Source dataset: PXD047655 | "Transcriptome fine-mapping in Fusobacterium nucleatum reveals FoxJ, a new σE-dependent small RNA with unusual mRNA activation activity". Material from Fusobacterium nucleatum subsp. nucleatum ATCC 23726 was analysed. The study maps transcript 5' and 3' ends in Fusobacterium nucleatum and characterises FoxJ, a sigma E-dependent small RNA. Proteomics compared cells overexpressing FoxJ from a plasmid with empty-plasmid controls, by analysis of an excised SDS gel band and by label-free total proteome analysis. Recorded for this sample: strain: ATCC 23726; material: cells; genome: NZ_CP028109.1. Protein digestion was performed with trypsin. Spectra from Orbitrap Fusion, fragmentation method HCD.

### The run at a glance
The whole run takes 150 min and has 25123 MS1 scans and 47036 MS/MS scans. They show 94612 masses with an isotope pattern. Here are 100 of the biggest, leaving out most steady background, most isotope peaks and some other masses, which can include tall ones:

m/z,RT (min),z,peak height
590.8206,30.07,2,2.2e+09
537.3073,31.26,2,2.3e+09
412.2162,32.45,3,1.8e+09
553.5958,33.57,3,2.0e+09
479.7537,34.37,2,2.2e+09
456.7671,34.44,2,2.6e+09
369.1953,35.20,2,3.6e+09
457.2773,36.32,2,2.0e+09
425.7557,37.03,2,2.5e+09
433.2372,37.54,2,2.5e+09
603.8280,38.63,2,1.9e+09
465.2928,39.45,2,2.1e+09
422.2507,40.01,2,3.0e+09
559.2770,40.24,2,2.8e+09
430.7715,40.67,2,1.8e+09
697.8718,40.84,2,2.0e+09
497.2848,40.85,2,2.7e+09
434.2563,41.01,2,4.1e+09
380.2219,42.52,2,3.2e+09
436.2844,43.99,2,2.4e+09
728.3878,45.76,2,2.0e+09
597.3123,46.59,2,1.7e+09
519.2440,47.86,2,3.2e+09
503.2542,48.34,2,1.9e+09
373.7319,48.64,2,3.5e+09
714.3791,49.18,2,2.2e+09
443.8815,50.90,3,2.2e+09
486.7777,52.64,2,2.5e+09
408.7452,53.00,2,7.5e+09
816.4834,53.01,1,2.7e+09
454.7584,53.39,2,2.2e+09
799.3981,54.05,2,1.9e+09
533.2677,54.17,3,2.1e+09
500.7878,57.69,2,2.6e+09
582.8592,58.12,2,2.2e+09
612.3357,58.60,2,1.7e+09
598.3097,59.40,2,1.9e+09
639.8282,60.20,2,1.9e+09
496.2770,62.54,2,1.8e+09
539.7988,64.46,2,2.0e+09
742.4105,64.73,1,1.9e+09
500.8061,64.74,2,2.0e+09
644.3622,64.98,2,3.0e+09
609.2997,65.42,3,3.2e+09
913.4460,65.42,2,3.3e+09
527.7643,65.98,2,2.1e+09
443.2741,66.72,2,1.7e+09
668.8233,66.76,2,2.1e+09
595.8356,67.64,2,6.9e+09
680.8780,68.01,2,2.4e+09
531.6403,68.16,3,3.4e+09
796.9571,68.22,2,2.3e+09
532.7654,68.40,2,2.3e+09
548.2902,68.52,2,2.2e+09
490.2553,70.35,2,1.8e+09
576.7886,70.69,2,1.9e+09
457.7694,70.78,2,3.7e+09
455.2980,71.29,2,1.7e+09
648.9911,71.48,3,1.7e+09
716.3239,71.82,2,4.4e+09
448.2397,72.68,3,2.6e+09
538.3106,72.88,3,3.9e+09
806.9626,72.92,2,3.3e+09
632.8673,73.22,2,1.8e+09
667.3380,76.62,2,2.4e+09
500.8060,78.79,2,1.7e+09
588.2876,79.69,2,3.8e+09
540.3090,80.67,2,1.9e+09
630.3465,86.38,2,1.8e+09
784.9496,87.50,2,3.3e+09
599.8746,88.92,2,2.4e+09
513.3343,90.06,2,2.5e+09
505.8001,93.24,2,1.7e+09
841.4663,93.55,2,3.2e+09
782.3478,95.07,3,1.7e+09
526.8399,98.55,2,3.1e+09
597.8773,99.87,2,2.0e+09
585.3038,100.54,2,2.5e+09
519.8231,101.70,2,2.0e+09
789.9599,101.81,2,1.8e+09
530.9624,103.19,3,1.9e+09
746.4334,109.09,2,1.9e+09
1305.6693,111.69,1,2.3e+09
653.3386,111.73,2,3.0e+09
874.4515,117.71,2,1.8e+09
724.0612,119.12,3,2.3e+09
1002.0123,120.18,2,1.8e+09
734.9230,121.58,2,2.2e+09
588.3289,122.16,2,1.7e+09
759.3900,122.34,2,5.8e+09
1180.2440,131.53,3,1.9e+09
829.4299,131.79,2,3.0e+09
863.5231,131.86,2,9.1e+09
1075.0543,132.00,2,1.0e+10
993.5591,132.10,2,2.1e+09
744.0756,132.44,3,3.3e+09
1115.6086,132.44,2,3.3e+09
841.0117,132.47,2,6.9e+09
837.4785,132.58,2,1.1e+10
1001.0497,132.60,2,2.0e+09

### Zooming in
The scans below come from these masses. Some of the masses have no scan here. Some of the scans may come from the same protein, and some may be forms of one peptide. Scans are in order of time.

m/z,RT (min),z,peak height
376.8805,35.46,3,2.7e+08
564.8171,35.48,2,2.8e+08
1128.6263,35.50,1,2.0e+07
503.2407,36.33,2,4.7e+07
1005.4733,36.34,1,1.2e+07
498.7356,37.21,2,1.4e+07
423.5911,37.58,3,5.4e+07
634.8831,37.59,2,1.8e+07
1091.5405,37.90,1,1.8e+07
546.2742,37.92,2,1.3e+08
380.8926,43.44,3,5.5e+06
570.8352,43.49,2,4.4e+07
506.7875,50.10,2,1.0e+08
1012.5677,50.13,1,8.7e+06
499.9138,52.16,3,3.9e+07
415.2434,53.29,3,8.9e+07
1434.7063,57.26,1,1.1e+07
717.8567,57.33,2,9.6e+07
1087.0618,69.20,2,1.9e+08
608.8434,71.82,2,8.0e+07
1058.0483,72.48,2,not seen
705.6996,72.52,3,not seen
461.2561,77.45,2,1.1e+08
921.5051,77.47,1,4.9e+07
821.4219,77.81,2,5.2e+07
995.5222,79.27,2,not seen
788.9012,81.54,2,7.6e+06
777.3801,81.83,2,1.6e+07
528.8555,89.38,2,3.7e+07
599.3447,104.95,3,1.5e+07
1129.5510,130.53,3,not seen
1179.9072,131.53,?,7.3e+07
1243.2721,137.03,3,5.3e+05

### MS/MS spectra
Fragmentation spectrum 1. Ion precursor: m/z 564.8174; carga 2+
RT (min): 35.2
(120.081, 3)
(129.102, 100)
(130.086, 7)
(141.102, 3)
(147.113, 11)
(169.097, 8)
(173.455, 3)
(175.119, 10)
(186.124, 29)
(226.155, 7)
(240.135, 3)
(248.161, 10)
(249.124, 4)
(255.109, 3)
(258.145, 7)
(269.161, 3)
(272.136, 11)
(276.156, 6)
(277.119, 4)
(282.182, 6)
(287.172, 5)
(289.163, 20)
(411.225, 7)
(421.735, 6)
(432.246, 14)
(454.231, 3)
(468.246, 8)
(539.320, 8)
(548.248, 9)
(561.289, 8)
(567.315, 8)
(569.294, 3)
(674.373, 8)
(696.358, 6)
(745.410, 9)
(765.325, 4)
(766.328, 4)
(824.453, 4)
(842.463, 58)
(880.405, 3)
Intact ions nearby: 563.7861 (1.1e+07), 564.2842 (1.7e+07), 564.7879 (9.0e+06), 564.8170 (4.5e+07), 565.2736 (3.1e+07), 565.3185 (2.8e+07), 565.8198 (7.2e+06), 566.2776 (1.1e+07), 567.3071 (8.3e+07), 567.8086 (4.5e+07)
Ranking:
1) TGKPALEGVEK | near certain
From: Electron transfer flavoprotein subunit beta (etfB, D5REL2)
Ions assigned: [(147.113, "y1"), (276.156, "y2"), (432.246, "y4"), (561.289, "y5"), (674.373, "y6"), (745.410, "y7"), (842.463, "y8"), (421.735, "y8++"), (287.172, "b3"), (129.102, "y1-H2O"), (130.086, "y1-NH3"), (258.145, "y2-H2O"), (824.453, "y8-H2O"), (269.161, "b3-H2O"), (282.182, "int. PAL"), (411.225, "int. PALE"), (468.246, "int. PALEG"), (567.315, "int. PALEGV")]

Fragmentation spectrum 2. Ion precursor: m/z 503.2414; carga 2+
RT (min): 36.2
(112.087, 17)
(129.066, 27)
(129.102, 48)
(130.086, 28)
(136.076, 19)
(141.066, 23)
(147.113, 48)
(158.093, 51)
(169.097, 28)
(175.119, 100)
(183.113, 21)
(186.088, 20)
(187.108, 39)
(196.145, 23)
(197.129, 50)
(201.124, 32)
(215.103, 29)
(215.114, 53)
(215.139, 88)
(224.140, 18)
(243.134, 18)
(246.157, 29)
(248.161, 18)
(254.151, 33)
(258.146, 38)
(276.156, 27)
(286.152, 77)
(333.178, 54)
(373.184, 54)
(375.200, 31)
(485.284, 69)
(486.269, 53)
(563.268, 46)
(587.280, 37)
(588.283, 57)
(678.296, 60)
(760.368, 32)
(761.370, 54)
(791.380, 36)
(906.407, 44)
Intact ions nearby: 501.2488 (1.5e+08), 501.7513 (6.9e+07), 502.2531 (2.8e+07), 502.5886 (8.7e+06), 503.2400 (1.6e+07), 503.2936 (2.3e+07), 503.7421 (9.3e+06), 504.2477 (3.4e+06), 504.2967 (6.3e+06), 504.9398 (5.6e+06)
Ranking:
1) VDIDTEGEK | near certain
From: Electron transfer flavoprotein subunit beta (etfB, D5REL2)
Ions assigned: [(147.113, "y1"), (276.156, "y2"), (333.178, "y3"), (563.268, "y5"), (678.296, "y6"), (791.380, "y7"), (906.407, "y8"), (215.103, "b2"), (129.102, "y1-H2O"), (130.086, "y1-NH3"), (258.146, "y2-H2O"), (187.108, "a2")]

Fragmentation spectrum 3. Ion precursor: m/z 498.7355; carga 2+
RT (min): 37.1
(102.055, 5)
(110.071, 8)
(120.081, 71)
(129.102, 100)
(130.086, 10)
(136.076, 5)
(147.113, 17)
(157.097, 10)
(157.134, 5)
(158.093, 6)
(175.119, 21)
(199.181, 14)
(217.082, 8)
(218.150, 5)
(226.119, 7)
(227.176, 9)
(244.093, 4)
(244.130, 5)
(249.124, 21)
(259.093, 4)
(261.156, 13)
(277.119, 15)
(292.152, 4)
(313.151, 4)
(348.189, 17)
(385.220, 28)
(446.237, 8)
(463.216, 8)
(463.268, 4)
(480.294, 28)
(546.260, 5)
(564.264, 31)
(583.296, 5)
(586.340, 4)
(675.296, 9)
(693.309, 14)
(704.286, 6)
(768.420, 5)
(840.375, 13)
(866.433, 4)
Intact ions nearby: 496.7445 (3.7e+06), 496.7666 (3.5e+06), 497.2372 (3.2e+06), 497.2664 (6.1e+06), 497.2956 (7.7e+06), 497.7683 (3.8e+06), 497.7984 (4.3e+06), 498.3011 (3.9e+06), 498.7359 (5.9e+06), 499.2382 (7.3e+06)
Ranking:
1) GVFETDSNK | near certain
From: GTP cyclohydrolase 1 (folE, Q8RH43)
Ions assigned: [(147.113, "y1"), (261.156, "y2"), (348.189, "y3"), (463.216, "y4"), (564.264, "y5"), (693.309, "y6"), (840.375, "y7"), (157.097, "b2"), (130.086, "y1-NH3"), (244.130, "y2-NH3"), (675.296, "y6-H2O"), (129.102, "a2"), (217.082, "int. TD"), (249.124, "int. FE-CO"), (277.119, "int. FE"), (102.055, "E immonium"), (120.081, "F immonium")]

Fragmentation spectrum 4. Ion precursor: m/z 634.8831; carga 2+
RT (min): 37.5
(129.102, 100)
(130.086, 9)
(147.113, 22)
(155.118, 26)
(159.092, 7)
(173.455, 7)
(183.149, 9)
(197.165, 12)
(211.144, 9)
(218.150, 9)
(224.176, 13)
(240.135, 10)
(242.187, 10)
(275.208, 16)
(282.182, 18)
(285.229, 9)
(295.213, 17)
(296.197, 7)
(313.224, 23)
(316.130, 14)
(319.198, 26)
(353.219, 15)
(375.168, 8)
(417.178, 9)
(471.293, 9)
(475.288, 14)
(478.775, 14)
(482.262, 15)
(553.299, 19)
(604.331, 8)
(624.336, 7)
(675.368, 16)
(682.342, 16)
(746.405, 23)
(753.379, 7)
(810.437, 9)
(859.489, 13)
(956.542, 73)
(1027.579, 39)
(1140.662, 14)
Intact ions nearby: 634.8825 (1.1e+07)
Ranking:
1) KLAPLAAEAEKK | near certain
From: Aminotransferase (aspC, D5RCE4)
Ions assigned: [(147.113, "y1"), (275.208, "y2"), (475.288, "y4"), (604.331, "y5"), (675.368, "y6"), (746.405, "y7"), (859.489, "y8"), (956.542, "y9"), (478.775, "y9++"), (1027.579, "y10"), (1140.662, "y11"), (242.187, "b2"), (313.224, "b3"), (129.102, "y1-H2O"), (130.086, "y1-NH3"), (224.176, "b2-H2O"), (295.213, "b3-H2O"), (296.197, "b3-NH3"), (285.229, "a3"), (183.149, "int. PL-CO"), (211.144, "int. PL"), (282.182, "int. LAP"), (353.219, "int. APLA"), (482.262, "int. PLAAE"), (553.299, "int. PLAAEA")]

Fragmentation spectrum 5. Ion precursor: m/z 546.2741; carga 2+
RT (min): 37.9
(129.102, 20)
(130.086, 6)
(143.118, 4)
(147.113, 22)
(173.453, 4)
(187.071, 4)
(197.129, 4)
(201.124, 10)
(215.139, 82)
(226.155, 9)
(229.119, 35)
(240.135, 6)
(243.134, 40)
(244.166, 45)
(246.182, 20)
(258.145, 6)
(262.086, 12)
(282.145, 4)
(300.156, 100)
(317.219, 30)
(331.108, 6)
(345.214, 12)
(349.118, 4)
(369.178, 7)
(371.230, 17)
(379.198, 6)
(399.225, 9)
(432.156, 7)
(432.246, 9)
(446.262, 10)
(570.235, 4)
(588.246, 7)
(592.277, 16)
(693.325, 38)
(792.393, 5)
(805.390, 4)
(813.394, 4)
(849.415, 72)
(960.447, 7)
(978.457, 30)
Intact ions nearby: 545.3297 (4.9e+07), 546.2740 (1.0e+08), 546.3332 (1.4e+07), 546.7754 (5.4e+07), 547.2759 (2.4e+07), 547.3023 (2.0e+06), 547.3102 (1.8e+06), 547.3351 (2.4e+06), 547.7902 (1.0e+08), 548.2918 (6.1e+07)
Ranking:
1) IEGVTC[+57.0215]STPK | near certain
From: Aminotransferase (aspC, D5RCE4)
Ions assigned: [(147.113, "y1"), (244.166, "y2"), (345.214, "y3"), (432.246, "y4"), (592.277, "y5"), (693.325, "y6"), (792.393, "y7"), (849.415, "y8"), (978.457, "y9"), (243.134, "b2"), (300.156, "b3"), (399.225, "b4"), (129.102, "y1-H2O"), (130.086, "y1-NH3"), (226.155, "y2-H2O"), (960.447, "y9-H2O"), (282.145, "b3-H2O"), (215.139, "a2"), (371.230, "a4"), (187.071, "int. EG"), (201.124, "int. VT"), (240.135, "int. GVT-H2O"), (258.145, "int. GVT"), (262.086, "int. TC[+57.0215]"), (331.108, "int. TC[+57.0215]S-H2O"), (349.118, "int. TC[+57.0215]S")]

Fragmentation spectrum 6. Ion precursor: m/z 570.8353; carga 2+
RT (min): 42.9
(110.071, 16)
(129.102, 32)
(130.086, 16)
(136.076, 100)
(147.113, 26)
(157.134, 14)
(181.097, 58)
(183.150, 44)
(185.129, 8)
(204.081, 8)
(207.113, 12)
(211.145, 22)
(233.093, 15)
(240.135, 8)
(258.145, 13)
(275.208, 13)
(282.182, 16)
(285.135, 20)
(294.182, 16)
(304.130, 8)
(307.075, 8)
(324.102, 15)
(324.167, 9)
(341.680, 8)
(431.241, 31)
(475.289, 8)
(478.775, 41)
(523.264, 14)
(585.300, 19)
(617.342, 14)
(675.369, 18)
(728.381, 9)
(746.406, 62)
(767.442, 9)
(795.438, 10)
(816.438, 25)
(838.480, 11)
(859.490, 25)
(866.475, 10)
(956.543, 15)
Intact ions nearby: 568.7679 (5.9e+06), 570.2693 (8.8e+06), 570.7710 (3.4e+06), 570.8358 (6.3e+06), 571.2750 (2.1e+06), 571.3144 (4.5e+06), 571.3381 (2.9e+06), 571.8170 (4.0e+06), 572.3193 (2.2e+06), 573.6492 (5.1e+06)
Against scan 4, this peptide measures about 128.10 Da lighter. Shared peaks include that scan's y1, y2, y4, y6, y7, y8, y9 and y9++. Shifted by that mass: that scan's b3 to 185.129 (b2 here).
Ranking:
1) LAPLAAEAEKK | near certain
From: Aminotransferase (aspC, D5RCE4)
Ions assigned: [(147.113, "y1"), (275.208, "y2"), (475.289, "y4"), (675.369, "y6"), (746.406, "y7"), (859.490, "y8"), (956.543, "y9"), (478.775, "y9++"), (185.129, "b2"), (282.182, "b3"), (129.102, "y1-H2O"), (130.086, "y1-NH3"), (157.134, "a2")]

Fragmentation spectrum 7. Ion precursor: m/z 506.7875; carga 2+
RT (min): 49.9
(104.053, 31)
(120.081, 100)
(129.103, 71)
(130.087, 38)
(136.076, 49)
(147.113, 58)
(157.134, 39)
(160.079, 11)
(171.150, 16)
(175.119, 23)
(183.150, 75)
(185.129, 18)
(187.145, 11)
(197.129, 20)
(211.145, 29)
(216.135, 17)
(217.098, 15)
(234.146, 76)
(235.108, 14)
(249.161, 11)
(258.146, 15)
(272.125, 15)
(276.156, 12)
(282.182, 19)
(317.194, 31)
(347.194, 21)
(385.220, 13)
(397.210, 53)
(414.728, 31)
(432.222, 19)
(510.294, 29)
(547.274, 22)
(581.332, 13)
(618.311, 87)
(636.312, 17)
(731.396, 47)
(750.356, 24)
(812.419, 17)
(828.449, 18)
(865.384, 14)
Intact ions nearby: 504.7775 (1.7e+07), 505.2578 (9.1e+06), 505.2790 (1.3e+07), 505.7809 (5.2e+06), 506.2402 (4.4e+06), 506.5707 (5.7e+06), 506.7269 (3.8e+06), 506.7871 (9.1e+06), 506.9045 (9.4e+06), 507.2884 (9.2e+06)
Compared with scan 6, the neutral mass is about 128.10 Da lighter. Recurring here: that scan's b2, b3 and y1. Moved by the same mass: that scan's y4 to 347.194 (y3 here), y6 to 547.274 (y5 here), y7 to 618.311 (y6 here), y8 to 731.396 (y7 here), y9 to 828.449 (y8 here).
Ranking:
1) LAPLAAEAEK | near certain
From: Aminotransferase (aspC, D5RCE4)
Ions assigned: [(147.113, "y1"), (276.156, "y2"), (347.194, "y3"), (547.274, "y5"), (618.311, "y6"), (731.396, "y7"), (828.449, "y8"), (414.728, "y8++"), (185.129, "b2"), (282.182, "b3"), (129.103, "y1-H2O"), (130.087, "y1-NH3"), (258.146, "y2-H2O"), (157.134, "a2"), (272.125, "int. AAE")]
Probable co-eluting peptide: FDNGFDAAR (2+, m/z 506.73): y1 175.119, y3 317.194, y4 432.222, y6 636.312, y7 750.356, y8 865.384

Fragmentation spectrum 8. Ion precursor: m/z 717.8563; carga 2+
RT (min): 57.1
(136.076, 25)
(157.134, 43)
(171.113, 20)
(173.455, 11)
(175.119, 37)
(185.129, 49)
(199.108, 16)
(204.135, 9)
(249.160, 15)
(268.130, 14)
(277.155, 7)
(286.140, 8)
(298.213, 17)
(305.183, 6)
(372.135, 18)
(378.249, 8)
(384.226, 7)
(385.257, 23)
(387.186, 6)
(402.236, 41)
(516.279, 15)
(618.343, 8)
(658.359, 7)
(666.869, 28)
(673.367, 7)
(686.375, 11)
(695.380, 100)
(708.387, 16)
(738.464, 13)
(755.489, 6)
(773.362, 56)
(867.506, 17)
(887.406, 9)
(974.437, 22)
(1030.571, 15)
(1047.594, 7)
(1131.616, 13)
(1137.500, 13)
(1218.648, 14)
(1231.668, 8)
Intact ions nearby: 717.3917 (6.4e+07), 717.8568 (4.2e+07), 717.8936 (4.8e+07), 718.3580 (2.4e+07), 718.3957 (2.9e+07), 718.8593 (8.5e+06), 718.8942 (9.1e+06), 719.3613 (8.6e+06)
Ranking:
1) AILYSNPC[+57.0215]NPTGK | near certain
From: Aminotransferase (aspC, D5RCE4)
Ions assigned: [(204.135, "y2"), (305.183, "y3"), (402.236, "y4"), (516.279, "y5"), (773.362, "y7"), (387.186, "y7++"), (887.406, "y8"), (974.437, "y9"), (1137.500, "y10"), (185.129, "b2"), (298.213, "b3"), (384.226, "y4-H2O"), (157.134, "a2"), (249.160, "int. LY-CO"), (277.155, "int. LY"), (372.135, "int. NPC[+57.0215]"), (136.076, "Y immonium")]
Probable co-eluting peptide: TPSTYETIRPLR (2+, m/z 717.39): y1 175.119, b2 199.108, b3 286.140, y3 385.257, y6 755.489, y8 1047.594

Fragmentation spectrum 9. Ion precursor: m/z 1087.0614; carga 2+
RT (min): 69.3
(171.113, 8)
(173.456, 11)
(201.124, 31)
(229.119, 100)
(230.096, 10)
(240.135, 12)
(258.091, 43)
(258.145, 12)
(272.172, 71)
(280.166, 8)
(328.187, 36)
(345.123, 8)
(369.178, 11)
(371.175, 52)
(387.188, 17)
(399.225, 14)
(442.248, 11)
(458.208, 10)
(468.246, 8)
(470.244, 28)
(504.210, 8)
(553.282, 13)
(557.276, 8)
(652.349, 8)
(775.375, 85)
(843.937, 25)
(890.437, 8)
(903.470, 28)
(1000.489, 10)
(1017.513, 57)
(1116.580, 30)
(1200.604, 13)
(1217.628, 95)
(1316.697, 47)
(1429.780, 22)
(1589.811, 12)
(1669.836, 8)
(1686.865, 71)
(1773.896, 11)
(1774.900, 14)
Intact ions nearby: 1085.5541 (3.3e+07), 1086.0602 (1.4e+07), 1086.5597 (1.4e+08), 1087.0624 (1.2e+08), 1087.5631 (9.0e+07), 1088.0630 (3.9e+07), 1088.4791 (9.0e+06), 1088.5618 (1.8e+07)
Ranking:
1) VEVASPC[+57.0215]LVTVNKPNYEPR as its M+1 isotope | likely
2) VEVASPC[+57.0215]IVTVNKPNYEPR as its M+1 isotope | long shot
The sequence fits with Ile and with Leu.
From: Electron transfer flavoprotein subunit beta (etfB, D5REL2)
Ions assigned under the best match: [(272.172, "y2"), (775.375, "y6"), (903.470, "y7"), (1017.513, "y8"), (1116.580, "y9"), (1217.628, "y10"), (1316.697, "y11"), (1429.780, "y12"), (1589.811, "y13"), (1686.865, "y14"), (843.937, "y14++"), (1773.896, "y15"), (229.119, "b2"), (328.187, "b3"), (399.225, "b4"), (1000.489, "y8-NH3"), (1200.604, "y10-NH3"), (1669.836, "y14-NH3"), (468.246, "b5-H2O"), (201.124, "a2"), (171.113, "int. VA"), (230.096, "int. PC[+57.0215]-CO"), (240.135, "int. VAS-H2O"), (258.091, "int. PC[+57.0215]"), (258.145, "int. VAS"), (345.123, "int. SPC[+57.0215]"), (371.175, "int. PC[+57.0215]L"), (387.188, "int. EVAS"), (458.208, "int. SPC[+57.0215]L"), (470.244, "int. PC[+57.0215]LV"), (504.210, "int. PNYE"), (1774.900, "y15 iso1")]

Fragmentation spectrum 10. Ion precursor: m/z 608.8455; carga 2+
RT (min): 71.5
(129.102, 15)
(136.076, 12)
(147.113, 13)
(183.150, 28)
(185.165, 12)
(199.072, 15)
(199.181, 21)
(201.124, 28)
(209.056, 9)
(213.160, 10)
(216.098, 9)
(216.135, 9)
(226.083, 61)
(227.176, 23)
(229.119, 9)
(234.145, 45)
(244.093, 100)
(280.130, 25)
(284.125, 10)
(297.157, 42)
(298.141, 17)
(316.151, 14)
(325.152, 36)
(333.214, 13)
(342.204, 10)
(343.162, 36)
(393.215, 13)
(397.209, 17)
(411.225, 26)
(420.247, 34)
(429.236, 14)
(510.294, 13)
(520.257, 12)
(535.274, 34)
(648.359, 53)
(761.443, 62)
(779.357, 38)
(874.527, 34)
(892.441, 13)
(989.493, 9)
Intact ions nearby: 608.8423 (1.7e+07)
Ranking:
1) ENVIIIDSVSK | near certain
From: Aminotransferase (aspC, D5RCE4)
Ions assigned: [(147.113, "y1"), (234.145, "y2"), (333.214, "y3"), (420.247, "y4"), (535.274, "y5"), (648.359, "y6"), (761.443, "y7"), (874.527, "y8"), (244.093, "b2"), (343.162, "b3"), (129.102, "y1-H2O"), (216.135, "y2-H2O"), (226.083, "b2-H2O"), (325.152, "b3-H2O"), (216.098, "a2"), (185.165, "int. VI-CO"), (199.181, "int. II-CO"), (201.124, "int. ID-CO"), (213.160, "int. VI"), (227.176, "int. II"), (229.119, "int. ID"), (298.141, "int. IDS-H2O"), (316.151, "int. IDS"), (342.204, "int. IID"), (429.236, "int. IIDS")]

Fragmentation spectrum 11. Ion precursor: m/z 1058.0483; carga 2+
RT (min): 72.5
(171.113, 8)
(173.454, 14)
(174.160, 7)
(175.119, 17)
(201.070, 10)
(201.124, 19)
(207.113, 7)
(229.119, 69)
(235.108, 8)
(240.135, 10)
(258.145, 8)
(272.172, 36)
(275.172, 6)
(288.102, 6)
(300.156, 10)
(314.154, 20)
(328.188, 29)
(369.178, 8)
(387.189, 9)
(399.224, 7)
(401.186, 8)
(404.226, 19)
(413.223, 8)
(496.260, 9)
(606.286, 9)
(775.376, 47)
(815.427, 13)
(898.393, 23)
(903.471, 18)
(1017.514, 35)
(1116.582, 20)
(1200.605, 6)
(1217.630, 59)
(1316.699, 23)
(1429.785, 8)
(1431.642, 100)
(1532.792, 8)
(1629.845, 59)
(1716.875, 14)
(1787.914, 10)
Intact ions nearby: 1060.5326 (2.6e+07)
Ranking:
1) VEVASPCLVTVNKPNYEPR | likely
2) VEVASPCIVTVNKPNYEPR | long shot
The sequence fits with Ile and with Leu.
From: Electron transfer flavoprotein subunit beta (etfB, D5REL2)
Ions assigned under the best match: [(175.119, "y1"), (272.172, "y2"), (775.376, "y6"), (903.471, "y7"), (1017.514, "y8"), (1116.582, "y9"), (1217.630, "y10"), (1316.699, "y11"), (1429.785, "y12"), (1532.792, "y13"), (1629.845, "y14"), (815.427, "y14++"), (1716.875, "y15"), (1787.914, "y16"), (229.119, "b2"), (328.188, "b3"), (399.224, "b4"), (1200.605, "y10-NH3"), (201.124, "a2"), (171.113, "int. VA"), (201.070, "int. PC"), (240.135, "int. VAS-H2O"), (258.145, "int. VAS"), (288.102, "int. SPC"), (300.156, "int. EVA"), (314.154, "int. PCL"), (387.189, "int. EVAS"), (401.186, "int. SPCL"), (413.223, "int. PCLV")]

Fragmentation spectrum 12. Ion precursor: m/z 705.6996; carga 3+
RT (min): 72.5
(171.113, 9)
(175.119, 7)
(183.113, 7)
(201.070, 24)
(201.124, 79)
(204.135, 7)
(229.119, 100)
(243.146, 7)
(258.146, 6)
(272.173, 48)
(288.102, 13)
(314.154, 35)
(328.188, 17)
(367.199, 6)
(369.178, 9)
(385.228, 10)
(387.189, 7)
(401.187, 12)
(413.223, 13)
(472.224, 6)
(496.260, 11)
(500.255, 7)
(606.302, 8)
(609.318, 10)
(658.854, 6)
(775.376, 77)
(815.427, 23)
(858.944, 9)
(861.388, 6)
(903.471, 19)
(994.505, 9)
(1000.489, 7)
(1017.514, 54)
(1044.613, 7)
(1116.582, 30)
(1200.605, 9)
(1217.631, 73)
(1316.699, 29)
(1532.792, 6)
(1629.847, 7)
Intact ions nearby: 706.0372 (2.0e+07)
Ranking:
1) VEVASPCLVTVNKPNYEPR | likely
2) VEVASPCIVTVNKPNYEPR | long shot
The sequence fits with Ile and with Leu.
From: Electron transfer flavoprotein subunit beta (etfB, D5REL2)
Ions assigned under the best match: [(175.119, "y1"), (272.173, "y2"), (775.376, "y6"), (903.471, "y7"), (1017.514, "y8"), (1116.582, "y9"), (1217.631, "y10"), (609.318, "y10++"), (1316.699, "y11"), (658.854, "y11++"), (1532.792, "y13"), (1629.847, "y14"), (815.427, "y14++"), (858.944, "y15++"), (229.119, "b2"), (328.188, "b3"), (1000.489, "y8-NH3"), (500.255, "y8-H2O++"), (1200.605, "y10-NH3"), (201.124, "a2"), (171.113, "int. VA"), (201.070, "int. PC"), (243.146, "int. NK"), (258.146, "int. VAS"), (288.102, "int. SPC"), (314.154, "int. PCL"), (387.189, "int. EVAS"), (401.187, "int. SPCL"), (413.223, "int. PCLV")]

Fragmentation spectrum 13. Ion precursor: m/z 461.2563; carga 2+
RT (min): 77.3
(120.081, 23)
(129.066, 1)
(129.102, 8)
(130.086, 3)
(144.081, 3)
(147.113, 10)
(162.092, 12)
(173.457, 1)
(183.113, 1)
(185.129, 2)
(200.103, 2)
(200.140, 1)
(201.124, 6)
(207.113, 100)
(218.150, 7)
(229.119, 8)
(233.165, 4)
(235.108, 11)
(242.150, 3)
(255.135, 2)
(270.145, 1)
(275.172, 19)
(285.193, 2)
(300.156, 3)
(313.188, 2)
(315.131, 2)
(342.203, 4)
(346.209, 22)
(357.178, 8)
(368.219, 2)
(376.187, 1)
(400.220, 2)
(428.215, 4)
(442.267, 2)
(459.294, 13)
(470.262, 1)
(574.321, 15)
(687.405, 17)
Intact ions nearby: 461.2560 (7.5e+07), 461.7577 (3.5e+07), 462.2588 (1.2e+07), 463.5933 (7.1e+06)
Ranking:
1) SFLDIAGAK | near certain
From: Aminotransferase (aspC, D5RCE4)
Ions assigned: [(147.113, "y1"), (218.150, "y2"), (275.172, "y3"), (346.209, "y4"), (459.294, "y5"), (574.321, "y6"), (687.405, "y7"), (235.108, "b2"), (129.102, "y1-H2O"), (130.086, "y1-NH3"), (200.140, "y2-H2O"), (201.124, "y2-NH3"), (442.267, "y5-NH3"), (207.113, "a2"), (129.066, "int. AG"), (185.129, "int. IA"), (200.103, "int. AGA"), (229.119, "int. LD"), (242.150, "int. IAG"), (300.156, "int. DIA"), (313.188, "int. IAGA"), (342.203, "int. LDI"), (357.178, "int. DIAG"), (376.187, "int. FLD"), (120.081, "F immonium")]

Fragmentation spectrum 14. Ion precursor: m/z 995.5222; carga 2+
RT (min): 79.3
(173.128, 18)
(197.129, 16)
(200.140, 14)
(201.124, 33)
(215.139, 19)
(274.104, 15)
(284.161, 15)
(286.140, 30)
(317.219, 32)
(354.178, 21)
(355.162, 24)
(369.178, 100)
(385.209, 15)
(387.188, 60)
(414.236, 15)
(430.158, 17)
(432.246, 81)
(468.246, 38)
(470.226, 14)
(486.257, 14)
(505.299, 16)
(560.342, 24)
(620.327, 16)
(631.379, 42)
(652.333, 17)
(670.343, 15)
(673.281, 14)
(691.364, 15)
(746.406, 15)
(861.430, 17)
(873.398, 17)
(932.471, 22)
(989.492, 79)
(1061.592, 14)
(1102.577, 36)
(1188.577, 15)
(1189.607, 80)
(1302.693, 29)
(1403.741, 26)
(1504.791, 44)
Ranking:
1) GDITVTTLSLGGEDAKN[+0.9840]GLK | near certain
From: Electron transfer flavoprotein subunit beta (etfB, D5REL2)
Ions assigned: [(317.219, "y3"), (432.246, "y4"), (560.342, "y5"), (631.379, "y6"), (746.406, "y7"), (932.471, "y9"), (989.492, "y10"), (1102.577, "y11"), (1189.607, "y12"), (1302.693, "y13"), (1403.741, "y14"), (1504.791, "y15"), (286.140, "b3"), (387.188, "b4"), (486.257, "b5"), (414.236, "y4-H2O"), (369.178, "b4-H2O"), (468.246, "b5-H2O"), (670.343, "b7-H2O"), (173.128, "int. TV-CO"), (197.129, "int. IT-H2O"), (200.140, "int. AK"), (201.124, "int. TV"), (215.139, "int. IT")]

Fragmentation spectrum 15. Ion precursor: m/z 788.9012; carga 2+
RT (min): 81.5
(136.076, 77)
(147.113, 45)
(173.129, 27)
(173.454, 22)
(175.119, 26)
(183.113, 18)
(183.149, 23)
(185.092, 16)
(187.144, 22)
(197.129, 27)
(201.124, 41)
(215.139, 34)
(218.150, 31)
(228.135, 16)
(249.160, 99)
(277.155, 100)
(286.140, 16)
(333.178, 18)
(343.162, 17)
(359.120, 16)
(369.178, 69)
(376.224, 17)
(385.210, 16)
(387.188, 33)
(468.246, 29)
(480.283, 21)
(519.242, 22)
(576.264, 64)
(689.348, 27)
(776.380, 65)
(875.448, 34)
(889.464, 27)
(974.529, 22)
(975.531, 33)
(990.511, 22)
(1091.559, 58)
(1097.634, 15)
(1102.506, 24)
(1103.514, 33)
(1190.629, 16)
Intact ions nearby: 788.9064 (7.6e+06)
Compared with scan 14, the neutral mass is about 413.24 Da lighter. The peaks in common include scan 14's b3 and b4. Shifted by that mass: that scan's y9 to 519.242 (y5 here), y10 to 576.264 (y6 here), y11 to 689.348 (y7 here), y12 to 776.380 (y8 here), y13 to 889.464 (y9 here).
Ranking:
1) GDITVTTLSLGGEDAK | very likely
From: Electron transfer flavoprotein subunit beta (etfB, D5REL2)
Ions assigned: [(147.113, "y1"), (218.150, "y2"), (333.178, "y3"), (519.242, "y5"), (576.264, "y6"), (689.348, "y7"), (776.380, "y8"), (889.464, "y9"), (990.511, "y10"), (1091.559, "y11"), (1190.629, "y12"), (286.140, "b3"), (387.188, "b4"), (201.124, "y2-NH3"), (369.178, "b4-H2O"), (468.246, "b5-H2O"), (187.144, "int. IT-CO"), (197.129, "int. IT-H2O"), (215.139, "int. IT"), (228.135, "int. LGG"), (359.120, "int. GGED")]

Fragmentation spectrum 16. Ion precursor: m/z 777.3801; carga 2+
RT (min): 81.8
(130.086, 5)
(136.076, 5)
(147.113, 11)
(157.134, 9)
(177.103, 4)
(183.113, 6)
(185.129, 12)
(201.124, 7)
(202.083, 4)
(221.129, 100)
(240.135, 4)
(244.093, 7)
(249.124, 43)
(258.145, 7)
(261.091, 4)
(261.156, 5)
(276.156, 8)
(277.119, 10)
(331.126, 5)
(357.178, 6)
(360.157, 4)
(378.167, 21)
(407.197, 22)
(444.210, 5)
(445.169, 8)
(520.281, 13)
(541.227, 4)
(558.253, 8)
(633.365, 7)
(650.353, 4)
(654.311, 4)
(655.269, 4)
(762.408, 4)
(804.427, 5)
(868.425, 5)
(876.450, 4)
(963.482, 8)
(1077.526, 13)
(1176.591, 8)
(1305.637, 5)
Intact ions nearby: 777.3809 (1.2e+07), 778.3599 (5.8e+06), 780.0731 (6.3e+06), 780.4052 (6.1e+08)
Ranking:
1) TFEVNSNELIMEK | near certain
From: GTP cyclohydrolase 1 (folE, Q8RH43)
Ions assigned: [(147.113, "y1"), (276.156, "y2"), (407.197, "y3"), (520.281, "y4"), (633.365, "y5"), (762.408, "y6"), (876.450, "y7"), (963.482, "y8"), (1077.526, "y9"), (1176.591, "y10"), (1305.637, "y11"), (249.124, "b2"), (378.167, "b3"), (130.086, "y1-NH3"), (258.145, "y2-H2O"), (360.157, "b3-H2O"), (221.129, "a2"), (202.083, "int. NS"), (244.093, "int. NE"), (261.091, "int. ME"), (277.119, "int. FE"), (331.126, "int. SNE"), (357.178, "int. NEL"), (444.210, "int. SNEL"), (445.169, "int. NSNE")]

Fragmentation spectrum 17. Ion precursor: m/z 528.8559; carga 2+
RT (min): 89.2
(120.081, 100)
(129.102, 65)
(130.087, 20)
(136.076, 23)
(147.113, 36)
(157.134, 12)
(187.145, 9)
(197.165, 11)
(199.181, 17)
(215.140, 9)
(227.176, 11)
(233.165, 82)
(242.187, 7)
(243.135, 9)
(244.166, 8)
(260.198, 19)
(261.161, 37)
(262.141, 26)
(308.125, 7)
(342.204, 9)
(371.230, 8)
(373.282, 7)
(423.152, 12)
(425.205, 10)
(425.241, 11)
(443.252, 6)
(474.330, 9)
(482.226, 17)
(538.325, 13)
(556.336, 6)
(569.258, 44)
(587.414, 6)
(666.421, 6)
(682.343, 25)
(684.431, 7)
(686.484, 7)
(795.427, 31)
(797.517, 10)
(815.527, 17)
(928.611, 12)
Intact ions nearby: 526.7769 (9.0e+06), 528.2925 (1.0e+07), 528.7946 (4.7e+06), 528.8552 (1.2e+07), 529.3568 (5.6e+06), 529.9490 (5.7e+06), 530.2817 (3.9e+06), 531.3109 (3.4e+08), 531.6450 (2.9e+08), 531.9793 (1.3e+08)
Ranking:
1) KLEVLTLLK | near certain
From: GTP cyclohydrolase 1 (folE, Q8RH43)
Ions assigned: [(147.113, "y1"), (260.198, "y2"), (373.282, "y3"), (474.330, "y4"), (587.414, "y5"), (686.484, "y6"), (815.527, "y7"), (928.611, "y8"), (242.187, "b2"), (371.230, "b3"), (684.431, "b6"), (797.517, "b7"), (129.102, "y1-H2O"), (130.087, "y1-NH3"), (666.421, "b6-H2O"), (342.204, "int. LEV"), (443.252, "int. EVLT")]
Probable co-eluting peptide: FLLLSGYDK (2+, m/z 528.29): b2 261.161, y2 262.141, y3 425.205, y4 482.226, y5 569.258, y6 682.343, y7 795.427

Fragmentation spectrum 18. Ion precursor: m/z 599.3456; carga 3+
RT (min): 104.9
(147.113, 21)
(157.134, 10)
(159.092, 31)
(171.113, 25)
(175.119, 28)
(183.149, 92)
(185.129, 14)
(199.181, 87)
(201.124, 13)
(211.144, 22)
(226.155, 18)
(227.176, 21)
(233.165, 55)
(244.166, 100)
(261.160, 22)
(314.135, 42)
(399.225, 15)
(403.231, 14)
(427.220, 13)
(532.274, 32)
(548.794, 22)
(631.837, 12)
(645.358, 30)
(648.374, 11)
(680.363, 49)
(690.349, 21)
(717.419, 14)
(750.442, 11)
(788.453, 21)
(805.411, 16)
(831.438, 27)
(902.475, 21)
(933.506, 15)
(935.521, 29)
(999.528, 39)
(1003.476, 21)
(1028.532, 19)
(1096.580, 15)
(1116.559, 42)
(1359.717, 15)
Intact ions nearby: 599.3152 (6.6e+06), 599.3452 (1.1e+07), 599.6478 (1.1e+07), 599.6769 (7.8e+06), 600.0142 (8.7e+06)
Ranking:
1) IIPIPTDIKN[+0.9840]DFALPK | very likely
From: Aminotransferase (aspC, D5RCE4)
Ions assigned: [(147.113, "y1"), (244.166, "y2"), (805.411, "y7"), (933.506, "y8"), (631.837, "y11++"), (1359.717, "y12"), (680.363, "y12++"), (227.176, "b2"), (750.442, "b7"), (226.155, "y2-H2O"), (199.181, "a2"), (314.135, "int. PTD"), (427.220, "int. IPTD")]

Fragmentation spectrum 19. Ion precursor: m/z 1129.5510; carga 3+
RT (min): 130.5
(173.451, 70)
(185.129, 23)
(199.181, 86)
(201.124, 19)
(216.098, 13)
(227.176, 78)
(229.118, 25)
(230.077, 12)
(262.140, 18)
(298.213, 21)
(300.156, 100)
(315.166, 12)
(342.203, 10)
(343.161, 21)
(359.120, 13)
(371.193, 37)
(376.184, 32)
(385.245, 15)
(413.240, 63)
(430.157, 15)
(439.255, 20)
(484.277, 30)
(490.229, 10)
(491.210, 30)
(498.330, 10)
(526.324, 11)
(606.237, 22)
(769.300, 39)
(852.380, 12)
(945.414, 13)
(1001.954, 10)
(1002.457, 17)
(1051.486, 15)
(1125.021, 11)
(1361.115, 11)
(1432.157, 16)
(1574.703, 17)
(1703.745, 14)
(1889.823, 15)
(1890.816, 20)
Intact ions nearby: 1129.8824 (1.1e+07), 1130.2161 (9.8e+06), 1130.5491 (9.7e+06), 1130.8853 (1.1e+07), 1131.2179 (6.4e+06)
Ranking:
1) LLANLAAENDLFVIADEPYREFIYDDNDK | very likely
From: a variant or close relative of Aminotransferase (aspC, D5RCE4)
Ions assigned: [(262.140, "y2"), (376.184, "y3"), (491.210, "y4"), (606.237, "y5"), (769.300, "y6"), (1574.703, "y12"), (1703.745, "y13"), (852.380, "y13++"), (1889.823, "y15"), (945.414, "y15++"), (1001.954, "y16++"), (1051.486, "y17++"), (1125.021, "y18++"), (227.176, "b2"), (298.213, "b3"), (199.181, "a2"), (185.129, "int. LA"), (201.124, "int. DL-CO"), (229.118, "int. DL"), (230.077, "int. ND"), (300.156, "int. IAD"), (343.161, "int. NDL"), (359.120, "int. END"), (430.157, "int. AEND"), (490.229, "int. NDLF"), (1002.457, "y16++ iso1"), (1890.816, "y15 iso1")]

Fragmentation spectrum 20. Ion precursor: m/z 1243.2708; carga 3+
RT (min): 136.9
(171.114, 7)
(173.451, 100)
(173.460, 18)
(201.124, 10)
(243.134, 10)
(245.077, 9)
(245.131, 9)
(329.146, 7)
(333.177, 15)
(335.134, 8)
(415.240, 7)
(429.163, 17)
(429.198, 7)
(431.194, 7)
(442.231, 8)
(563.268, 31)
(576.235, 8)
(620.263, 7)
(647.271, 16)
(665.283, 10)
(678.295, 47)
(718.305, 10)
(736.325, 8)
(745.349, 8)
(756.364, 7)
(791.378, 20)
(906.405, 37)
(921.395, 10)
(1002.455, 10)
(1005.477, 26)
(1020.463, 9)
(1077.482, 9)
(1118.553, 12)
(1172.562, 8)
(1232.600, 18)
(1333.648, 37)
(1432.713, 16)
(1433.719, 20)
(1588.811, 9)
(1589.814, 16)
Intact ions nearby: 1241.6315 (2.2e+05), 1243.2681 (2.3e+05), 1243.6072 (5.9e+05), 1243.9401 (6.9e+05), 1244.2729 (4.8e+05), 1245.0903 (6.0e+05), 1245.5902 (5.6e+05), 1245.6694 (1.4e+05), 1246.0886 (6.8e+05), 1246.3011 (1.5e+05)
Relative to scan 2, the neutral mass is about 2722.32 Da heavier. The peaks in common include scan 2's y3, y5, y6, y7 and y8.
Ranking:
1) ETTDFAAGQVGIMLADELNYGVVTNLVDIDTEGEK | very likely
From: Electron transfer flavoprotein subunit beta (etfB, D5REL2)
Ions assigned: [(333.177, "y3"), (563.268, "y5"), (678.295, "y6"), (791.378, "y7"), (906.405, "y8"), (1005.477, "y9"), (1118.553, "y10"), (1232.600, "y11"), (1333.648, "y12"), (1432.713, "y13"), (1588.811, "y15"), (665.283, "b6"), (921.395, "b9"), (1020.463, "b10"), (1077.482, "b11"), (429.163, "b4-H2O"), (576.235, "b5-H2O"), (647.271, "b6-H2O"), (718.305, "b7-H2O"), (1002.455, "b10-H2O"), (1172.562, "b12-H2O"), (171.114, "int. GI"), (201.124, "int. VT"), (243.134, "int. EL"), (245.077, "int. DE"), (245.131, "int. IM"), (335.134, "int. NYG"), (415.240, "int. GIML"), (429.198, "int. LADE"), (431.194, "int. MLAD"), (442.231, "int. NLVD"), (1433.719, "y13 iso1"), (1589.814, "y15 iso1")]

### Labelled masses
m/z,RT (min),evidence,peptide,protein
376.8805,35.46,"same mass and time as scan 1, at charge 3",TGKPALEGVEK,etfB
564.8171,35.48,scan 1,TGKPALEGVEK,etfB
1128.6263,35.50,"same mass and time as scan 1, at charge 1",TGKPALEGVEK,etfB
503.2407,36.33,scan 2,VDIDTEGEK,etfB
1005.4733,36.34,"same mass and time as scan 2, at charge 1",VDIDTEGEK,etfB
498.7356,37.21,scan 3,GVFETDSNK,folE
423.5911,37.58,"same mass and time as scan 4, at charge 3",KLAPLAAEAEKK,aspC
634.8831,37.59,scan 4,KLAPLAAEAEKK,aspC
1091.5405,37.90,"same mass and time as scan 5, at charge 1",IEGVTC[+57.0215]STPK,aspC
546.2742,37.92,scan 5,IEGVTC[+57.0215]STPK,aspC
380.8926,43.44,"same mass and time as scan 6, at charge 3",LAPLAAEAEKK,aspC
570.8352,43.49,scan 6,LAPLAAEAEKK,aspC
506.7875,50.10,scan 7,LAPLAAEAEK,aspC
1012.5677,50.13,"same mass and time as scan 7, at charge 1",LAPLAAEAEK,aspC
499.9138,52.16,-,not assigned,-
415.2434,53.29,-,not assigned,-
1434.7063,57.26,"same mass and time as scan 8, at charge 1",AILYSNPC[+57.0215]NPTGK,aspC
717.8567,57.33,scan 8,AILYSNPC[+57.0215]NPTGK,aspC
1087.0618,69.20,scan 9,VEVASPC[+57.0215]LVTVNKPNYEPR as its M+1 isotope (I or L uncertain),etfB
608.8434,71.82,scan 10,ENVIIIDSVSK,aspC
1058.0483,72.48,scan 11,VEVASPCLVTVNKPNYEPR (I or L uncertain),etfB
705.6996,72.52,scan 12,VEVASPCLVTVNKPNYEPR (I or L uncertain),etfB
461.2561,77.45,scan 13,SFLDIAGAK,aspC
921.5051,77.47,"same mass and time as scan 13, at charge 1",SFLDIAGAK,aspC
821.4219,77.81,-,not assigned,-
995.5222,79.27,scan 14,GDITVTTLSLGGEDAKN[+0.9840]GLK,etfB
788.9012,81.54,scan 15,GDITVTTLSLGGEDAK,etfB
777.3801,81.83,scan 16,TFEVNSNELIMEK,folE
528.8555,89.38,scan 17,KLEVLTLLK,folE
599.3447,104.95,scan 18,IIPIPTDIKN[+0.9840]DFALPK,aspC
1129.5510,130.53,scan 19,LLANLAAENDLFVIADEPYREFIYDDNDK,a variant or close relative of aspC
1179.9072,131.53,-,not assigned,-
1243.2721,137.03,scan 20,ETTDFAAGQVGIMLADELNYGVVTNLVDIDTEGEK,etfB

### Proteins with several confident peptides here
- Scans 1, 2, 9, 11, 12, 14, 15 and 20: 6 peptides of Electron transfer flavoprotein subunit beta (etfB, D5REL2). These scans cover residues 23-33, 54-73, 126-160 and 174-192 of its 259 residues.
- Scans 3, 16 and 17: 3 peptides of GTP cyclohydrolase 1 (folE, Q8RH43). These scans cover residues 59-71 and 170-187 of its 187 residues.
- Scans 4, 5, 6, 7, 8, 10, 13, 18 and 19: 9 peptides of Aminotransferase (aspC, D5RCE4) or of its close relatives.